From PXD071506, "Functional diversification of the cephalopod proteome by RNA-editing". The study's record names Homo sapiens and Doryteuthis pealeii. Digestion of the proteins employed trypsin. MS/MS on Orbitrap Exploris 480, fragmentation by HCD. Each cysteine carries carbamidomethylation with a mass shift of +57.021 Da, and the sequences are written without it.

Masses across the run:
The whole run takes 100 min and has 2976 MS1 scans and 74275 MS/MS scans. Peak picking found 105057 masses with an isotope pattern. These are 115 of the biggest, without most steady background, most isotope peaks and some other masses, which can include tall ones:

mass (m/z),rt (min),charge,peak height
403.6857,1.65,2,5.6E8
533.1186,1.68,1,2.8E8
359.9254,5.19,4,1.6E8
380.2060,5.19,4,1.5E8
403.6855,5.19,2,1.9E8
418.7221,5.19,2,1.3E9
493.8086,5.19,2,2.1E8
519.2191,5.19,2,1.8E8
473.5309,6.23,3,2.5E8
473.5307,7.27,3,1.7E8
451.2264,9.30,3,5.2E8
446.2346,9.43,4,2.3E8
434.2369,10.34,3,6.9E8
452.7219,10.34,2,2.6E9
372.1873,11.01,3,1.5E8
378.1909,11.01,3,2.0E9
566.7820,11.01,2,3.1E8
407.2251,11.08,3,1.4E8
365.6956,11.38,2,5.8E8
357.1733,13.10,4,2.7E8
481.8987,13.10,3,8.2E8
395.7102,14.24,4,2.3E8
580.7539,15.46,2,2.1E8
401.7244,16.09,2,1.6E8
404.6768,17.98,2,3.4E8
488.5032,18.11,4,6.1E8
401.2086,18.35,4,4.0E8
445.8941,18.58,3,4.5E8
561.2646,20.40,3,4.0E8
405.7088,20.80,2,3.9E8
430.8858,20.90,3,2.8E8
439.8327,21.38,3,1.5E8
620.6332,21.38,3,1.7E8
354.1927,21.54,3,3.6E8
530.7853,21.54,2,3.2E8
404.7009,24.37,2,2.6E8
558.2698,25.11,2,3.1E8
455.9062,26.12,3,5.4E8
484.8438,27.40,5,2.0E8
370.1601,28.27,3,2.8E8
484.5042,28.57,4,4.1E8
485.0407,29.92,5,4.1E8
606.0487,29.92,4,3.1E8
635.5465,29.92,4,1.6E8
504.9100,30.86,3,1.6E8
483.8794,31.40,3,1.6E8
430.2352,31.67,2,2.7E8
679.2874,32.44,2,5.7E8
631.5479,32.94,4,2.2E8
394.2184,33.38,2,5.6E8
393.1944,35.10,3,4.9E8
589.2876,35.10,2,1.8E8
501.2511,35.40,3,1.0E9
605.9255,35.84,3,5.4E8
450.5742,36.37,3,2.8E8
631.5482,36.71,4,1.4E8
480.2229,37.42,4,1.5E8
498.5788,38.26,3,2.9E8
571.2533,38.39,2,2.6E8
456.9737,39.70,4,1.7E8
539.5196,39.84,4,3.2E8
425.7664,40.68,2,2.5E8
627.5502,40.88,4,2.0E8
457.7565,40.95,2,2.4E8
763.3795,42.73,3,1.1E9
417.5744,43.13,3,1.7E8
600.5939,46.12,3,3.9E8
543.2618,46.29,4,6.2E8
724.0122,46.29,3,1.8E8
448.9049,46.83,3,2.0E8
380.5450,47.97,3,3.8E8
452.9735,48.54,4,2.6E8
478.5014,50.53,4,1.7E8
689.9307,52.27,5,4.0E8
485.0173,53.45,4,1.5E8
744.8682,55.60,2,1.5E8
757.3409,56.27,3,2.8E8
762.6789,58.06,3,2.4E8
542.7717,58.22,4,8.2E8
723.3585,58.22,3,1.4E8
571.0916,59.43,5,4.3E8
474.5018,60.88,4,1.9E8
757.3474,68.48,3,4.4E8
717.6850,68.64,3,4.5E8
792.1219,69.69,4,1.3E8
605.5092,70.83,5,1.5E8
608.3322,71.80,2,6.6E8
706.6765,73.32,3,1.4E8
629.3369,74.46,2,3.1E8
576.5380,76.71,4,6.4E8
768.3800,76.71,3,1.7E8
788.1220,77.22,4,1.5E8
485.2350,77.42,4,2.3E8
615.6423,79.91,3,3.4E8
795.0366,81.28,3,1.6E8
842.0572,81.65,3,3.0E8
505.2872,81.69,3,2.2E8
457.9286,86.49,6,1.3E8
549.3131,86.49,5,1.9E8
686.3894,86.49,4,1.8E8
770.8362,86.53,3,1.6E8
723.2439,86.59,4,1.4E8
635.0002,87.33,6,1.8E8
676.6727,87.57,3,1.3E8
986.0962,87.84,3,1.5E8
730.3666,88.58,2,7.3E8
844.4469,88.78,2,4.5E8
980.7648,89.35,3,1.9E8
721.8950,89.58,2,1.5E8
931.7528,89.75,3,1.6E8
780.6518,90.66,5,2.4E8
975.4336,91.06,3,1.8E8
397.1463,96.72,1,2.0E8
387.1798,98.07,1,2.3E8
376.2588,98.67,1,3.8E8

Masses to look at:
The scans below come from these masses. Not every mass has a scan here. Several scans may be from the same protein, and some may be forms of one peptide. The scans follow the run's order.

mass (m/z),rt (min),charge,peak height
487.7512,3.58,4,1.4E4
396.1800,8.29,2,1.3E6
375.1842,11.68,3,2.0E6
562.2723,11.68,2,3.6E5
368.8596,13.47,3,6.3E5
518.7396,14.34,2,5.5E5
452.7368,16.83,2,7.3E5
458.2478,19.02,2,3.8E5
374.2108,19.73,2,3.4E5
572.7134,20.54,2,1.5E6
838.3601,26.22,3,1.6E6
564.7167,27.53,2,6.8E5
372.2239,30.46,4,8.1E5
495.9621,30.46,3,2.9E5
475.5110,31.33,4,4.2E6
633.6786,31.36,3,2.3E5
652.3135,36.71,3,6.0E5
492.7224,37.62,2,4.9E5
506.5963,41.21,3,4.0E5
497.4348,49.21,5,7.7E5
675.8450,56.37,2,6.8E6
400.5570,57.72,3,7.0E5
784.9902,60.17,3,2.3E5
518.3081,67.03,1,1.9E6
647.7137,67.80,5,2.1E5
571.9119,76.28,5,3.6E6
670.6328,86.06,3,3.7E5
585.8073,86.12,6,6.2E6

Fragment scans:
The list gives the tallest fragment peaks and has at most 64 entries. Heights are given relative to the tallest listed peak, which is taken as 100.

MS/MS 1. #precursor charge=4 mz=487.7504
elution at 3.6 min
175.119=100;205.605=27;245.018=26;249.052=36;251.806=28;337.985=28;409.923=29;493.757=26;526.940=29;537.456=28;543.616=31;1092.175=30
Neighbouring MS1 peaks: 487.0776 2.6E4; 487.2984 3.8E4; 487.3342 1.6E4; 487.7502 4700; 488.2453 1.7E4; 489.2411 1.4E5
Best match: no reliable match

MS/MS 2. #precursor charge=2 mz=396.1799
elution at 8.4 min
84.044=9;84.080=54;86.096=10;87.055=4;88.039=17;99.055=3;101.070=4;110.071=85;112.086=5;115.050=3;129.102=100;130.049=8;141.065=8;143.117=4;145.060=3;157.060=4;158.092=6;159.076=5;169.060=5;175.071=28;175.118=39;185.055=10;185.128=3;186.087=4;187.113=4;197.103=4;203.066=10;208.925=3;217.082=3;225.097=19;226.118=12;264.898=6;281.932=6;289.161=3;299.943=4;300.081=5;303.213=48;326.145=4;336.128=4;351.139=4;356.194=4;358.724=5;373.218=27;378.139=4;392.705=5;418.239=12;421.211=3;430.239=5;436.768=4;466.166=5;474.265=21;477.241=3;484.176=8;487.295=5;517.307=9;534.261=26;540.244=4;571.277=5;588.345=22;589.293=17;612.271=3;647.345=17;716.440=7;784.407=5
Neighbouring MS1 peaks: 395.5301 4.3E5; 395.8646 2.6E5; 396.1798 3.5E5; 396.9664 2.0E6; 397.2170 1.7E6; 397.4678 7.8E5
Best match: no reliable match

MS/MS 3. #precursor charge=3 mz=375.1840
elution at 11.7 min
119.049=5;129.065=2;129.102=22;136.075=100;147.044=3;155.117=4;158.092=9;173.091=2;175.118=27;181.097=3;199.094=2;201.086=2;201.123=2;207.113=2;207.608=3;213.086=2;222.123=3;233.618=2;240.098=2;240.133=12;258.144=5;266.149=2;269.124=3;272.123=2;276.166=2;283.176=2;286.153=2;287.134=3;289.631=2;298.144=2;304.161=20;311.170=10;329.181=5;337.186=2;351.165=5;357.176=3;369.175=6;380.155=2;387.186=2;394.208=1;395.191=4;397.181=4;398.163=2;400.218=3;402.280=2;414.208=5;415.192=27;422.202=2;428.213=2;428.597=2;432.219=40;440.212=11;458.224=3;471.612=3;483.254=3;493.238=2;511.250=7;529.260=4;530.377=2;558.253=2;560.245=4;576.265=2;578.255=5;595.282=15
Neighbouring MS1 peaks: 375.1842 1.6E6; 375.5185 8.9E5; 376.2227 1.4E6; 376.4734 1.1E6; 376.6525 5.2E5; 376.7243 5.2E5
Best match: EKEAAYQER
Confidence in the match: 99%
Fragment assignments: {"136.075": "Imm-Y", "158.092": "y(1)-NH3", "173.091": "int EA-CO", "175.118": "y(1)", "201.086": "int EA", "207.608": "y(3)-H2O++", "240.133": "b(2)-H2O", "258.144": "b(2)", "272.123": "int EAA", "286.153": "y(2)-H2O", "287.134": "y(2)-NH3", "289.631": "y(4)-NH3++", "298.144": "y(4)++", "304.161": "y(2)", "311.170": "int KEA-H2O", "329.181": "int KEA", "387.186": "b(3)", "400.218": "int KEAA", "414.208": "y(3)-H2O", "415.192": "y(3)-NH3", "432.219": "y(3)", "440.212": "b(4)-H2O", "458.224": "b(4)", "511.250": "b(5)-H2O", "529.260": "b(5)", "578.255": "y(4)-NH3", "595.282": "y(4)"}

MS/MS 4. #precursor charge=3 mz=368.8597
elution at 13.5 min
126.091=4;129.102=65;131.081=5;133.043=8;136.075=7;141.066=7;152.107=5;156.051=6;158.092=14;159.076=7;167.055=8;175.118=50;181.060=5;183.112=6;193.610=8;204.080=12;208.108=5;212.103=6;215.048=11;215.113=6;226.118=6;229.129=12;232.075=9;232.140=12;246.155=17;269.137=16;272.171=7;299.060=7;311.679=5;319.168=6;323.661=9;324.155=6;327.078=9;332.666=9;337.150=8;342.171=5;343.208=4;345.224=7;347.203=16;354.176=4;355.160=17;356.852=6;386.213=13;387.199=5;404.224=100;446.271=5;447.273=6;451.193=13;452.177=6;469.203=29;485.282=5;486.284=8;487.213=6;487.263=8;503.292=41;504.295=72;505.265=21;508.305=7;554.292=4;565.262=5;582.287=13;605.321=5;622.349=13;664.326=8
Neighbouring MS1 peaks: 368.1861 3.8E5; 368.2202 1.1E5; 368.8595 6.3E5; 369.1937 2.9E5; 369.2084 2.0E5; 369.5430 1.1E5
Best match: EDKNLTGTAR
Confidence in the match: 99%
Fragment assignments: {"158.092": "y(1)-NH3", "175.118": "y(1)", "193.610": "y(4)-H2O++", "229.129": "y(2)-NH3", "246.155": "y(2)", "342.171": "b(6)-H2O++", "347.203": "y(3)", "355.160": "b(3)-H2O", "386.213": "y(4)-H2O", "387.199": "y(4)-NH3", "404.224": "y(4)", "469.203": "b(4)-H2O", "487.213": "b(4)", "487.263": "y(5)-H2O", "582.287": "b(5)-H2O"}

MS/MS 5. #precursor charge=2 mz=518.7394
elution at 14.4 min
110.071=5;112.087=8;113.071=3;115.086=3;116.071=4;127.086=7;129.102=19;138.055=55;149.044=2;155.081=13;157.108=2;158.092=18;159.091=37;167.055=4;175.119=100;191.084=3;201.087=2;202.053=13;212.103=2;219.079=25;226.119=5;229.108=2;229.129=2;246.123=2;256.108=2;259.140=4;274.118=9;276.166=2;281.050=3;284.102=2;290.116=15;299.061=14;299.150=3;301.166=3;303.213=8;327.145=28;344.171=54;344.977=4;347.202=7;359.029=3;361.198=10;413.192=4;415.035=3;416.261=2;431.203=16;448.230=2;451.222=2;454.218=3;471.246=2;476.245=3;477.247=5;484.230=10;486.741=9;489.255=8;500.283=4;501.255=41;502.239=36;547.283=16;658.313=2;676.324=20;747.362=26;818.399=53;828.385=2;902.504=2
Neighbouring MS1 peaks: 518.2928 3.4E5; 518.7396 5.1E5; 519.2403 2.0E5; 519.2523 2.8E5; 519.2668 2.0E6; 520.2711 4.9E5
Best match: SMAAEAEATR
Confidence in the match: 99%
Fragment assignments: {"112.087": "Imm-R-NH3", "157.108": "y(1)-H2O", "158.092": "y(1)-NH3", "175.119": "y(1)", "191.084": "a(2)", "219.079": "b(2)", "259.140": "y(2)-NH3", "276.166": "y(2)", "290.116": "b(3)", "347.202": "y(3)", "476.245": "y(4)", "547.283": "y(5)", "658.313": "y(6)-H2O", "676.324": "y(6)", "747.362": "y(7)", "818.399": "y(8)"}

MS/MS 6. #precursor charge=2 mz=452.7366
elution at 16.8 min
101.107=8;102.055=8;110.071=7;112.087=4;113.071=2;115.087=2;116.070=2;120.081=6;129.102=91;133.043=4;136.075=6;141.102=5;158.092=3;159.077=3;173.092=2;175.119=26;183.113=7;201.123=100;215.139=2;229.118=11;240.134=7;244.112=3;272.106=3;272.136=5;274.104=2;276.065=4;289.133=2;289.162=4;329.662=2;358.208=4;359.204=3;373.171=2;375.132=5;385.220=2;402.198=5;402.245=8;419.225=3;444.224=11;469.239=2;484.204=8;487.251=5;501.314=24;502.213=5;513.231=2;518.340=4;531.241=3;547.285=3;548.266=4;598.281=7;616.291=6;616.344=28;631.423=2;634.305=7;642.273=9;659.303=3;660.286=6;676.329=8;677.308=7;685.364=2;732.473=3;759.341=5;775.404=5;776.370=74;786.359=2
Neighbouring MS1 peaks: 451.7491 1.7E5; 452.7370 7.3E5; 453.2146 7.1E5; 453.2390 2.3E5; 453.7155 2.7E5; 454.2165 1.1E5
Best match: KCDVLNR
Confidence in the match: 98%
Fragment assignments: {"101.107": "a(1)", "112.087": "Imm-R-NH3", "133.043": "Imm-C(cam)", "158.092": "y(1)-NH3", "175.119": "y(1)", "272.106": "b(2)-NH3", "272.136": "y(2)-NH3", "289.133": "b(2)", "289.162": "y(2)", "375.132": "int CDV", "385.220": "y(3)-NH3", "402.245": "y(3)", "444.224": "p-NH3++", "501.314": "y(4)", "616.344": "y(5)", "759.341": "y(6)-NH3", "776.370": "y(6)"}

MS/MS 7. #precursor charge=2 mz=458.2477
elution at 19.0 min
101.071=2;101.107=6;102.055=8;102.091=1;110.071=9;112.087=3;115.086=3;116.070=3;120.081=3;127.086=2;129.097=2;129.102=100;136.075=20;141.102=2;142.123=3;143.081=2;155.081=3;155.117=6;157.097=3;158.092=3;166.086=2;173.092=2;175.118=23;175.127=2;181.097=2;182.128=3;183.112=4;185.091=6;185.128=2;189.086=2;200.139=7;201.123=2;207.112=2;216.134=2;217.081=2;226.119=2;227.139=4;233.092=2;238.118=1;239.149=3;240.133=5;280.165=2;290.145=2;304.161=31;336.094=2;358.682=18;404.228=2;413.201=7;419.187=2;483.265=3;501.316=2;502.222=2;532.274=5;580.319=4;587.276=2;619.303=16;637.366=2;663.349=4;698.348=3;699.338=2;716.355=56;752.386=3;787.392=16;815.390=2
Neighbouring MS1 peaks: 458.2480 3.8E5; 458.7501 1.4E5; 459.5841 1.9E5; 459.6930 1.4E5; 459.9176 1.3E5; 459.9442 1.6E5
Best match: KAPSLDER
Confidence in the match: 99%
Fragment assignments: {"101.107": "a(1)", "102.055": "Imm-E", "112.087": "Imm-R-NH3", "157.097": "int PS-CO", "158.092": "y(1)-NH3", "175.118": "y(1)", "182.128": "b(2)-H2O", "183.112": "b(2)-NH3", "185.091": "int PS", "200.139": "b(2)", "201.123": "int SL", "280.165": "b(3)-NH3", "304.161": "y(2)", "358.682": "y(6)++", "413.201": "int PSLD", "419.187": "y(3)", "532.274": "y(4)", "619.303": "y(5)", "698.348": "y(6)-H2O", "716.355": "y(6)", "787.392": "y(7)"}

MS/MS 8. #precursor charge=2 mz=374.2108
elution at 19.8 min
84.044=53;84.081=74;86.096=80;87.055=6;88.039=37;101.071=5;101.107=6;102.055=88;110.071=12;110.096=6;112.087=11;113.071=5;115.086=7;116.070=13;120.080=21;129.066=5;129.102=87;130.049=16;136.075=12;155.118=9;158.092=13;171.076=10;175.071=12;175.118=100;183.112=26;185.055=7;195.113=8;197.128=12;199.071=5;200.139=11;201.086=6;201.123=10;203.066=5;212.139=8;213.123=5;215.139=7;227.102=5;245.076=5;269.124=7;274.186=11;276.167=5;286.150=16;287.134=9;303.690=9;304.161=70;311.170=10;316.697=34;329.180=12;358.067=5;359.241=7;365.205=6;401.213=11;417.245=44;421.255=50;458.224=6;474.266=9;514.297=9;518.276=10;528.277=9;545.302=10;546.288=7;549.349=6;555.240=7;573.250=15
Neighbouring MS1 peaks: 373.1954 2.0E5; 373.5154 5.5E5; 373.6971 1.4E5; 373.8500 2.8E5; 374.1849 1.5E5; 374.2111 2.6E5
Best match: no peptide assigned

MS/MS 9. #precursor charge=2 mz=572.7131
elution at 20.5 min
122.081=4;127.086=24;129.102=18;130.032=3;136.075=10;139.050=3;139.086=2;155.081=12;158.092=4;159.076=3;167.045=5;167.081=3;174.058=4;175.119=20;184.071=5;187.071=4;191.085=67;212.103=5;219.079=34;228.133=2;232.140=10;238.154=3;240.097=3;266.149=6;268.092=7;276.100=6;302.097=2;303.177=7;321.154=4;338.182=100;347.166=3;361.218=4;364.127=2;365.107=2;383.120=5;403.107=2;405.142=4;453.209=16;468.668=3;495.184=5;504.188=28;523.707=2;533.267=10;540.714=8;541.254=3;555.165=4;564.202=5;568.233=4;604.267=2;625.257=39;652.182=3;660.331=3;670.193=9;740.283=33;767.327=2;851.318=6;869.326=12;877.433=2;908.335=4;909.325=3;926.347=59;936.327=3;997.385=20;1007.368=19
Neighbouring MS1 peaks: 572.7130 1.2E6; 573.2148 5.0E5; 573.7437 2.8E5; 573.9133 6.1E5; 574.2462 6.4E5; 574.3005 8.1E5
Best match: M(+15.99)AGEDGDDYR
Confidence in the match: 99%
Fragment assignments: {"136.075": "Imm-Y", "155.081": "b(2)-CH4SO", "158.092": "y(1)-NH3", "159.076": "int GE-CO", "175.119": "y(1)", "187.071": "int GE", "191.085": "a(2)", "212.103": "b(3)-CH4SO", "219.079": "b(2)", "276.100": "b(3)", "302.097": "int GED", "321.154": "y(2)-NH3", "338.182": "y(2)", "403.107": "int DGDD", "405.142": "b(4)", "453.209": "y(3)", "540.714": "p-CH4SO++", "564.202": "p-NH3++", "568.233": "y(4)", "625.257": "y(5)", "740.283": "y(6)", "851.318": "y(7)-H2O", "869.326": "y(7)", "908.335": "y(8)-H2O", "909.325": "y(8)-NH3", "926.347": "y(8)", "997.385": "y(9)"}

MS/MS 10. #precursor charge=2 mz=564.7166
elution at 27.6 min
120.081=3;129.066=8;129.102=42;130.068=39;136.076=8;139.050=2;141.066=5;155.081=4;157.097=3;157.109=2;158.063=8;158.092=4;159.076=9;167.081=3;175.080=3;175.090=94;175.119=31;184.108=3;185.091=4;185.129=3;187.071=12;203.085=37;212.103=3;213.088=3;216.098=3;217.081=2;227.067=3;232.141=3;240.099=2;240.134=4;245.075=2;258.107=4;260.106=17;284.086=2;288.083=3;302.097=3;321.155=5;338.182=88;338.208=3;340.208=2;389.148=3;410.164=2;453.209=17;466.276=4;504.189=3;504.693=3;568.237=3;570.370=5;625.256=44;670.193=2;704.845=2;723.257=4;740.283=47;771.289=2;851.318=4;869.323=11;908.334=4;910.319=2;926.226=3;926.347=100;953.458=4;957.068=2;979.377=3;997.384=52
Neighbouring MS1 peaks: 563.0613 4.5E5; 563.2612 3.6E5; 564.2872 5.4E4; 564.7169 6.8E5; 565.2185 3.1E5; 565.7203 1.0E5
Against scan 9, the neutral mass is about 15.99 Da lighter. The peaks in common include scan 9's y(2), y(3), y(4), y(5), y(6), y(7), y(8) and y(9). Shifted by that mass: scan 9's b(2) to 203.085, b(3) to 260.106, b(4) to 389.148.
Best match: MAGEDGDDYR
Confidence in the match: 99%
Fragment assignments: {"129.066": "int AG", "136.076": "Imm-Y", "157.109": "y(1)-H2O", "158.092": "y(1)-NH3", "159.076": "int GE-CO", "175.090": "a(2)", "175.119": "y(1)", "187.071": "int GE", "203.085": "b(2)", "217.081": "int ED-CO", "227.067": "int ED-H2O", "240.099": "int AGE-H2O", "245.075": "int ED", "258.107": "int AGE", "260.106": "b(3)", "284.086": "int GED-H2O", "288.083": "int DGD", "302.097": "int GED", "321.155": "y(2)-NH3", "338.182": "y(2)", "389.148": "b(4)", "453.209": "y(3)", "568.237": "y(4)", "625.256": "y(5)", "723.257": "y(6)-NH3", "740.283": "y(6)", "851.318": "y(7)-H2O", "869.323": "y(7)", "908.334": "y(8)-H2O", "926.347": "y(8)", "979.377": "y(9)-H2O", "997.384": "y(9)"}

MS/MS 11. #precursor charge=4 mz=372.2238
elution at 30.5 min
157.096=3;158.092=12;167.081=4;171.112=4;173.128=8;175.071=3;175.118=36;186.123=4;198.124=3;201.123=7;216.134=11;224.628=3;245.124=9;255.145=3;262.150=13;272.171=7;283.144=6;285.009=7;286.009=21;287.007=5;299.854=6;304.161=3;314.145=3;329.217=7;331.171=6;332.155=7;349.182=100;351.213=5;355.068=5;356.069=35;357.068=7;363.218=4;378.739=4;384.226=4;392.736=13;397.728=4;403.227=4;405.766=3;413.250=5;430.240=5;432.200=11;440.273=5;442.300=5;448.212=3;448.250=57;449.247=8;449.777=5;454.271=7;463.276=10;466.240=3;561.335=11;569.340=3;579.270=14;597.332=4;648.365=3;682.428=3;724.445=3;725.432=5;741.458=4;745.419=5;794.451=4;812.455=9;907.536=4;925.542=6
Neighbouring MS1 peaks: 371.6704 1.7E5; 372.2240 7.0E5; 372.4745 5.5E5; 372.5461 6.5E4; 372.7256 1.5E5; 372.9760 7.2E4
Best match: LSKIGKNPSIVSSR
Confidence in the match: 99%
Fragment assignments: {"158.092": "y(1)-NH3", "171.112": "int IG", "173.128": "a(2)", "175.071": "int SS", "175.118": "y(1)", "186.123": "int GK", "198.124": "int SK-H2O", "201.123": "b(2)", "216.134": "int SK", "224.628": "y(4)++", "245.124": "y(2)-NH3", "262.150": "y(2)", "329.217": "b(3)", "331.171": "y(3)-H2O", "332.155": "y(3)-NH3", "349.182": "y(3)", "413.250": "int IGKN", "430.240": "y(4)-H2O", "442.300": "b(4)", "448.250": "y(4)", "454.271": "b(9)-H2O++", "463.276": "b(9)++", "561.335": "y(5)", "648.365": "y(6)", "741.458": "b(7)", "745.419": "y(7)", "907.536": "b(9)-H2O", "925.542": "b(9)"}

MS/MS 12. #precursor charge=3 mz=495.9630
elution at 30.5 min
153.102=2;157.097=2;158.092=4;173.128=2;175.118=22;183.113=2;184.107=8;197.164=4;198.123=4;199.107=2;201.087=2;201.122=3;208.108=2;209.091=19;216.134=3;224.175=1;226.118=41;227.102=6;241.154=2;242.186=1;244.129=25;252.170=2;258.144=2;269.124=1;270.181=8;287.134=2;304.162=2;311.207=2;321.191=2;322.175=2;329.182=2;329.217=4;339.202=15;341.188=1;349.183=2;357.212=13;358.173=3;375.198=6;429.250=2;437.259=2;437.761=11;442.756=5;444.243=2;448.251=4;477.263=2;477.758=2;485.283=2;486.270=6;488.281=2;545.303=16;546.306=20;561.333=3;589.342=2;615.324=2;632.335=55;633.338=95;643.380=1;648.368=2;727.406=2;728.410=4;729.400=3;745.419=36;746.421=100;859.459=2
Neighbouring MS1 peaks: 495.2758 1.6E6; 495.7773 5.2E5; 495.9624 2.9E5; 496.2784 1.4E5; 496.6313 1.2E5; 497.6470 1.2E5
The same neutral mass as scan 11, in a different charge state and at about the same time. Shared peaks include scan 11's b(2), b(3), y(1), y(3), y(4), y(5), y(6) and y(7).
Best match: LSKIGKNPSIVSSR
Confidence in the match: 99%
Fragment assignments: {"158.092": "y(1)-NH3", "173.128": "a(2)", "175.118": "y(1)", "183.113": "b(2)-H2O", "201.122": "b(2)", "311.207": "b(3)-H2O", "329.217": "b(3)", "349.183": "y(3)", "448.251": "y(4)", "561.333": "y(5)", "643.380": "y(12)++", "648.368": "y(6)", "727.406": "y(7)-H2O", "745.419": "y(7)", "859.459": "y(8)"}

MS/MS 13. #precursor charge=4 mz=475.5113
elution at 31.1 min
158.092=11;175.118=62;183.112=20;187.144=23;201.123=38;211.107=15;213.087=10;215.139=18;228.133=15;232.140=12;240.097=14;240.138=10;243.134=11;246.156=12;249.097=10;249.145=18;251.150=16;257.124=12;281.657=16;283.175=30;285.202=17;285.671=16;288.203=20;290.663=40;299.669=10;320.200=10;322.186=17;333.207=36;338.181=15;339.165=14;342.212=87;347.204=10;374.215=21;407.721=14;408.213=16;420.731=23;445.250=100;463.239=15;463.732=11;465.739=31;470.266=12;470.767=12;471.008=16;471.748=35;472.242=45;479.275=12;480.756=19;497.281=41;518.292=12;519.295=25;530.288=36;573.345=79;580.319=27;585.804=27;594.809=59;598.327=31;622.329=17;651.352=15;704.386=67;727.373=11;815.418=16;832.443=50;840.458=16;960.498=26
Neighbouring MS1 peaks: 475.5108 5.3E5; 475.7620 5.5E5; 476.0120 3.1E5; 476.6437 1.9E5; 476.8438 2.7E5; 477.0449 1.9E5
Best match: RKPDTIEVQQMKAQAR
Confidence in the match: 99%
Fragment assignments: {"158.092": "y(1)-NH3", "175.118": "y(1)", "187.144": "int TI-CO", "213.087": "int PD", "215.139": "int TI", "228.133": "int VQ", "240.138": "b(4)-H2O++", "243.134": "int IE", "246.156": "y(2)", "249.145": "b(4)++", "257.124": "int QQ", "285.202": "b(2)", "290.663": "b(5)-H2O++", "299.669": "b(5)++", "347.204": "b(6)-H2O++", "374.215": "y(3)", "408.213": "y(7)-NH3++", "420.731": "b(7)++", "445.250": "y(4)", "470.266": "b(8)++", "470.767": "b(8)++ M+1", "471.008": "p-H2O++++", "472.242": "y(8)-NH3++", "479.275": "b(4)-H2O", "480.756": "y(8)++", "497.281": "b(4)", "530.288": "y(9)++", "573.345": "y(5)", "580.319": "b(5)-H2O", "585.804": "y(10)-H2O++", "594.809": "y(10)++", "598.327": "b(5)", "651.352": "y(11)++", "704.386": "y(6)", "815.418": "y(7)-NH3", "832.443": "y(7)", "840.458": "b(7)", "960.498": "y(8)"}

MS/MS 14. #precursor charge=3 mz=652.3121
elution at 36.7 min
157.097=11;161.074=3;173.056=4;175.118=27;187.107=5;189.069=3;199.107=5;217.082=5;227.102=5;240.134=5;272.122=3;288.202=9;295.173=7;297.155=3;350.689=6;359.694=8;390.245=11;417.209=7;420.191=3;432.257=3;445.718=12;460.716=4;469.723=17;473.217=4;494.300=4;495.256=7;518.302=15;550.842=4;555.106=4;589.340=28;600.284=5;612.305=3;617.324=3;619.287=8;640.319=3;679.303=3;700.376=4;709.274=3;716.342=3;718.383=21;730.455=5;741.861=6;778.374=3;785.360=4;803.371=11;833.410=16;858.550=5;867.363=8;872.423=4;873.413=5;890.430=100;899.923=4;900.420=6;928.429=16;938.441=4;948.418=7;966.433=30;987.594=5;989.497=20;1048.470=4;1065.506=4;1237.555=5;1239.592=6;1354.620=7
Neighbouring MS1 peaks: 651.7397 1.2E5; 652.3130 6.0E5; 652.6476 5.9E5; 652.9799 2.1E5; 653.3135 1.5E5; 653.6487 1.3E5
Best match: unknown

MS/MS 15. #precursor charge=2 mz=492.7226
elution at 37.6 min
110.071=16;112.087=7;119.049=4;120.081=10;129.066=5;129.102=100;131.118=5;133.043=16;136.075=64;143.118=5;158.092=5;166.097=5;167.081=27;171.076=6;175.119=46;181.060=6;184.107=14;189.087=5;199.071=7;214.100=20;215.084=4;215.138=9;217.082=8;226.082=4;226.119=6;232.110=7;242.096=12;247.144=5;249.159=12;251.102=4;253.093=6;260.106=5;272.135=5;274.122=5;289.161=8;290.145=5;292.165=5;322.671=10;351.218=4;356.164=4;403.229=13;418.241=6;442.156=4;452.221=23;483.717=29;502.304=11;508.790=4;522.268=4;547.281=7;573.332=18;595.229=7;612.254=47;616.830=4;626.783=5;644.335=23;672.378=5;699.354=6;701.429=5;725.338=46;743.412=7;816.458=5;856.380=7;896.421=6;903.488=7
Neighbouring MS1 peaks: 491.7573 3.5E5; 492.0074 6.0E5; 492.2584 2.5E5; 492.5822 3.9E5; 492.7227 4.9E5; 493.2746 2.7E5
Best match: QMLCYNR
Confidence in the match: 98%
Fragment assignments: {"112.087": "Imm-R-NH3", "133.043": "Imm-C(cam)", "136.075": "Imm-Y", "158.092": "y(1)-NH3", "175.119": "y(1)", "232.110": "a(2)", "242.096": "b(2)-H2O", "260.106": "b(2)", "272.135": "y(2)-NH3", "289.161": "y(2)", "356.164": "b(3)-NH3", "452.221": "y(3)", "483.717": "p-H2O++", "595.229": "y(4)-NH3", "612.254": "y(4)", "725.338": "y(5)", "856.380": "y(6)"}

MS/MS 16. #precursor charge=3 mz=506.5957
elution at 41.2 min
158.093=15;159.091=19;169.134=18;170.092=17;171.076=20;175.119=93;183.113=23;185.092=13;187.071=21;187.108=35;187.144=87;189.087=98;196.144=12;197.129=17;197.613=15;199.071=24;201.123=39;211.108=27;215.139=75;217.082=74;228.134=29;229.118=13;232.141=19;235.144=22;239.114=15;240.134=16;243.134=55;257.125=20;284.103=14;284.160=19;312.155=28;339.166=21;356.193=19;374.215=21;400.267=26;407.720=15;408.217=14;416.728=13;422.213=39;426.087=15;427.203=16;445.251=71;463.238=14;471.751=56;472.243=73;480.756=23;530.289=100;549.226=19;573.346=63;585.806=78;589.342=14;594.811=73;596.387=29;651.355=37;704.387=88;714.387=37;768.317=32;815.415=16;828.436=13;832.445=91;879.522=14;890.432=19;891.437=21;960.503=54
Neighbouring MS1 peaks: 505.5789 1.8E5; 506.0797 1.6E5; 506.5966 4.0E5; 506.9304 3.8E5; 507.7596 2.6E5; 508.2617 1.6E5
Relative to scan 13, this peptide measures about 381.25 Da lighter. Shared peaks include scan 13's y(5), y(6), y(7), y(8), y(8)++, y(9)++, y(10)++ and y(11)++. Moved by the same mass: scan 13's b(5) to 217.082 (b(2) here).
Best match: DTIEVQQMKAQAR
Confidence in the match: 99%
Fragment assignments: {"158.093": "y(1)-NH3", "175.119": "y(1)", "187.144": "int TI-CO", "189.087": "a(2)", "197.129": "int TI-H2O", "199.071": "b(2)-H2O", "201.123": "int EV-CO", "211.108": "int EV-H2O", "215.139": "int TI", "217.082": "b(2)", "228.134": "int VQ", "229.118": "int EV", "243.134": "int IE", "257.125": "int QQ", "312.155": "b(3)-H2O", "356.193": "int VQQ", "374.215": "y(3)", "408.217": "y(7)-NH3++", "416.728": "y(7)++", "445.251": "y(4)", "472.243": "y(8)-NH3++", "480.756": "y(8)++", "530.289": "y(9)++", "573.346": "y(5)", "585.806": "y(10)-H2O++", "594.811": "y(10)++", "651.355": "y(11)++", "704.387": "y(6)", "815.415": "y(7)-NH3", "832.445": "y(7)", "960.503": "y(8)"}

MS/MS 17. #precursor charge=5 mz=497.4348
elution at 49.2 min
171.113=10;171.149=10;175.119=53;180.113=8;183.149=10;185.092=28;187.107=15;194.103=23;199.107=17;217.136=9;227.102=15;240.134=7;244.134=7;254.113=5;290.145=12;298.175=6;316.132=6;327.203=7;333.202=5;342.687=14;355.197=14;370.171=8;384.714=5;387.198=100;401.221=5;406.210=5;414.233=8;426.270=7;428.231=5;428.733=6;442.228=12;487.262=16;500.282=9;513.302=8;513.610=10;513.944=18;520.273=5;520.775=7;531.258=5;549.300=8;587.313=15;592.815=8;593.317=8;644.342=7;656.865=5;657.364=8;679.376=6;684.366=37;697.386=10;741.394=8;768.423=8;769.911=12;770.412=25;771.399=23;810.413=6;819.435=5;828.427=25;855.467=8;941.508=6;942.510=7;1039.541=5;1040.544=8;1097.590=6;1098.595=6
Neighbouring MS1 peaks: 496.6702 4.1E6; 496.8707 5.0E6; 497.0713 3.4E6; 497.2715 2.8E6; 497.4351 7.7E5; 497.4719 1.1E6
Best match: no reliable match

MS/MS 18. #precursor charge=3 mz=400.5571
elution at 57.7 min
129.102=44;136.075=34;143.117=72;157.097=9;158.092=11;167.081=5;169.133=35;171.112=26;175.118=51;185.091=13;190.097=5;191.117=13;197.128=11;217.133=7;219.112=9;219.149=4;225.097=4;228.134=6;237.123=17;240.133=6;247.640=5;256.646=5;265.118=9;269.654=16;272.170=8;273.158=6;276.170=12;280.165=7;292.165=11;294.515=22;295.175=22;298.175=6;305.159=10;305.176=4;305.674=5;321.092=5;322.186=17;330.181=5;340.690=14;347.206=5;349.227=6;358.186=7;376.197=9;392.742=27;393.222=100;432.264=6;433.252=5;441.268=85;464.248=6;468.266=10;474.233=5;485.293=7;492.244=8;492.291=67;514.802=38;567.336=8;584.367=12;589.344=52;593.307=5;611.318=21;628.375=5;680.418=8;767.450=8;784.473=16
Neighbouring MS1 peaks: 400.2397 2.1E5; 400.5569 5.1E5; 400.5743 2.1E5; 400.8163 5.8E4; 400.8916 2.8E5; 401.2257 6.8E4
Best match: FKTYAPVAFR
Confidence in the match: 98%
Fragment assignments: {"136.075": "Imm-Y", "158.092": "y(1)-NH3", "175.118": "y(1)", "276.170": "b(2)", "295.175": "y(5)++", "305.159": "y(2)-NH3", "322.186": "y(2)", "376.197": "y(3)-NH3", "393.222": "y(3)", "464.248": "int KTYA", "492.291": "y(4)", "589.344": "y(5)", "593.307": "b(5)-H2O", "611.318": "b(5)"}

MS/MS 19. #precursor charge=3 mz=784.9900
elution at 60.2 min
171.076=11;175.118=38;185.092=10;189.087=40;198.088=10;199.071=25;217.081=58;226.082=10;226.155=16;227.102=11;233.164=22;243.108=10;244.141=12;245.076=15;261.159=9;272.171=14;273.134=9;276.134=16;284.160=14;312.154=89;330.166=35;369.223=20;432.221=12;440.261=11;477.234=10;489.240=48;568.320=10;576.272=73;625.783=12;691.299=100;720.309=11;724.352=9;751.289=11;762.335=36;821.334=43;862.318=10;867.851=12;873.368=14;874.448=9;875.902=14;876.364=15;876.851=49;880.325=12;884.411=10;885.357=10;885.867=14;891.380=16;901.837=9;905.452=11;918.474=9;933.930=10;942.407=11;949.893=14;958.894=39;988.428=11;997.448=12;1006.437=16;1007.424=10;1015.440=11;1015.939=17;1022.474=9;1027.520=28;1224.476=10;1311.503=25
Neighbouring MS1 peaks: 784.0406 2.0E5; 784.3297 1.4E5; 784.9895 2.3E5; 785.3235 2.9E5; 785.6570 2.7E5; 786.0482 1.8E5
Best match: unassigned

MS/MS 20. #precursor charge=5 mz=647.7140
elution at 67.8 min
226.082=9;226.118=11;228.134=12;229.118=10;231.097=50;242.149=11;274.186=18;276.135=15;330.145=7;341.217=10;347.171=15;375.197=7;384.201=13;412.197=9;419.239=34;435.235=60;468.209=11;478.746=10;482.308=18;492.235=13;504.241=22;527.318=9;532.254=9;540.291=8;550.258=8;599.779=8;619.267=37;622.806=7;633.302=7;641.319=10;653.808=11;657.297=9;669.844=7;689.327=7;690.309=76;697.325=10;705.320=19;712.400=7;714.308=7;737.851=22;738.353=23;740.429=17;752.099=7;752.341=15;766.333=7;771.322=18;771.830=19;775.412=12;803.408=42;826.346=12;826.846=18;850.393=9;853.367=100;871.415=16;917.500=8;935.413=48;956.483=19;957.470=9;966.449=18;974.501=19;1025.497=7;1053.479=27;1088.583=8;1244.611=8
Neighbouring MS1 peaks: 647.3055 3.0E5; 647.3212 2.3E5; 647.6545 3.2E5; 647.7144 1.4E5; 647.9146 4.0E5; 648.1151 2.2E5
Best match: no reliable match

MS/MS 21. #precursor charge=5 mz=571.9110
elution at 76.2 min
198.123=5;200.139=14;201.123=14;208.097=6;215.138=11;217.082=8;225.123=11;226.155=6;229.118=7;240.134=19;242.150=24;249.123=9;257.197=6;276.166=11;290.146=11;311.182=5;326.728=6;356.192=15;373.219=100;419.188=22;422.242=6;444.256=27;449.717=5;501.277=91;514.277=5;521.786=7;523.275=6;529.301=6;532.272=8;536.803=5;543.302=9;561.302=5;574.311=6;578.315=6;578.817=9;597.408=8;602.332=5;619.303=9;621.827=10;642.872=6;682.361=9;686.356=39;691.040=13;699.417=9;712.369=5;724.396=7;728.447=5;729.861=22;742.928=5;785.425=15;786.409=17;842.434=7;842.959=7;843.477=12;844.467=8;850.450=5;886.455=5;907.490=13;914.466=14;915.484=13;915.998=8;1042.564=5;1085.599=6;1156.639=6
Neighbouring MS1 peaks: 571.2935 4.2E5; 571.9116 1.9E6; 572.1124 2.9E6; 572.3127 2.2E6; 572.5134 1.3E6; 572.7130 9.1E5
Best match: unidentified

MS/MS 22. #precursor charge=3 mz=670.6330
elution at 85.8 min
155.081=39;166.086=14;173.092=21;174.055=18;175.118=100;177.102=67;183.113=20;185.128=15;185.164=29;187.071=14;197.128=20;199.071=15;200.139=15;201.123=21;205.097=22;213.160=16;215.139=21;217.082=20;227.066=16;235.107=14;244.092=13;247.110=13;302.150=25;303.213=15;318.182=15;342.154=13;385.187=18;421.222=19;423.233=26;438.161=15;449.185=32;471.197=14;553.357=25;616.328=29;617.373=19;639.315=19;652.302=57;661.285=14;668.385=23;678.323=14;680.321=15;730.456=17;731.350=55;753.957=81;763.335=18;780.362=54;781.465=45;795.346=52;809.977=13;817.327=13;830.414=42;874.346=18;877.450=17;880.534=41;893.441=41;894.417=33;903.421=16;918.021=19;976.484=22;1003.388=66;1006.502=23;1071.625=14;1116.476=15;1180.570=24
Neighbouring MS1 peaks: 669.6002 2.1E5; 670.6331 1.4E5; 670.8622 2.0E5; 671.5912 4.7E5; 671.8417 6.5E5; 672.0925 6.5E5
Best match: no peptide assigned

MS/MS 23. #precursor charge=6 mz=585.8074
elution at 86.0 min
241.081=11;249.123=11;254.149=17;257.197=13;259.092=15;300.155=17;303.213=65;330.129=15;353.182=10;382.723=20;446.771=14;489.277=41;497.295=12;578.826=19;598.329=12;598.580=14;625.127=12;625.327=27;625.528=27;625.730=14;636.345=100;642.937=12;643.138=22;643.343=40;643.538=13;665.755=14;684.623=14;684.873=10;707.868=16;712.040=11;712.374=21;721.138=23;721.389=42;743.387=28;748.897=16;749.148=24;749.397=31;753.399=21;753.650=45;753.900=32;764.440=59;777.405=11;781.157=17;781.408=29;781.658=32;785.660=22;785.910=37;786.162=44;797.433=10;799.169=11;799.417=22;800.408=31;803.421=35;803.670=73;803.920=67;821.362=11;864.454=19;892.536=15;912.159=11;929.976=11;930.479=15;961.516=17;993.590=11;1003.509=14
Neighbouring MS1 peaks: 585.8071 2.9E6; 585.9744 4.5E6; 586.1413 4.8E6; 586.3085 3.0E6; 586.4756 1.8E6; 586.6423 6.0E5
Best match: no peptide assigned

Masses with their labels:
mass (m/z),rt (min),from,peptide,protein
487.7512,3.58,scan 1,unassigned,-
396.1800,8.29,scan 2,unassigned,-
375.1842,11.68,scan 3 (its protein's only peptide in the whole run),EKEAAYQER,RBM25 (rests on one peptide)
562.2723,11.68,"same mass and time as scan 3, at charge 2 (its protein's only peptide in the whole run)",EKEAAYQER,RBM25 (rests on one peptide)
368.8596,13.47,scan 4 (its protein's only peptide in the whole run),EDKNLTGTAR,CSNK1A1 (rests on one peptide)
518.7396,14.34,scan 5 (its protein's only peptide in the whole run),SMAAEAEATR,STOML3 (rests on one peptide)
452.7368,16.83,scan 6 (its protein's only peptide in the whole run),KCDVLNR,IAH1 (rests on one peptide)
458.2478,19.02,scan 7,KAPSLDER,HCN channel protein (A0A0U2UTV7)
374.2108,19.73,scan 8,unassigned,-
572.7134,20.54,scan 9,M(+15.99)AGEDGDDYR,HCN channel protein (A0A0U2UTV7)
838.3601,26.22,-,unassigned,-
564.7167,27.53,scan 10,MAGEDGDDYR,HCN channel protein (A0A0U2UTV7)
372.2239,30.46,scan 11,LSKIGKNPSIVSSR,HCN channel protein (A0A0U2UTV7)
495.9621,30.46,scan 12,LSKIGKNPSIVSSR,HCN channel protein (A0A0U2UTV7)
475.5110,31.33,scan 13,RKPDTIEVQQMKAQAR,MSN (or a close relative)
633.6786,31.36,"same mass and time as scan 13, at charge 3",RKPDTIEVQQMKAQAR,MSN (or a close relative)
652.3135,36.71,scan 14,unassigned,-
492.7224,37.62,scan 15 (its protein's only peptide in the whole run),QMLCYNR,PMPCB (rests on one peptide)
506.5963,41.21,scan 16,DTIEVQQMKAQAR,MSN (or a close relative)
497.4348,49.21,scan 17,unassigned,-
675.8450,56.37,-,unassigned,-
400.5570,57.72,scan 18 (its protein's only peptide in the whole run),FKTYAPVAFR,PIP5K1A (or a close relative) (rests on one peptide)
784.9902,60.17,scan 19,unassigned,-
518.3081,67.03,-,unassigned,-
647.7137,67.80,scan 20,unassigned,-
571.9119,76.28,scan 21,unassigned,-
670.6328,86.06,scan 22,unassigned,-
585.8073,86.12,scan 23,unassigned,-

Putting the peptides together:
- Scans 7, 9, 10, 11 and 12: 3 peptides of HCN channel protein (A0A0U2UTV7, Doryteuthis pealeii). These scans cover residues 588-601, 671-680 and 870-877 of its 958 residues.
- Scans 13 and 16: 2 peptides of Moesin (MSN, P26038, Homo sapiens). These scans cover residues 295-310 of its 577 residues. Each could also come from a close relative.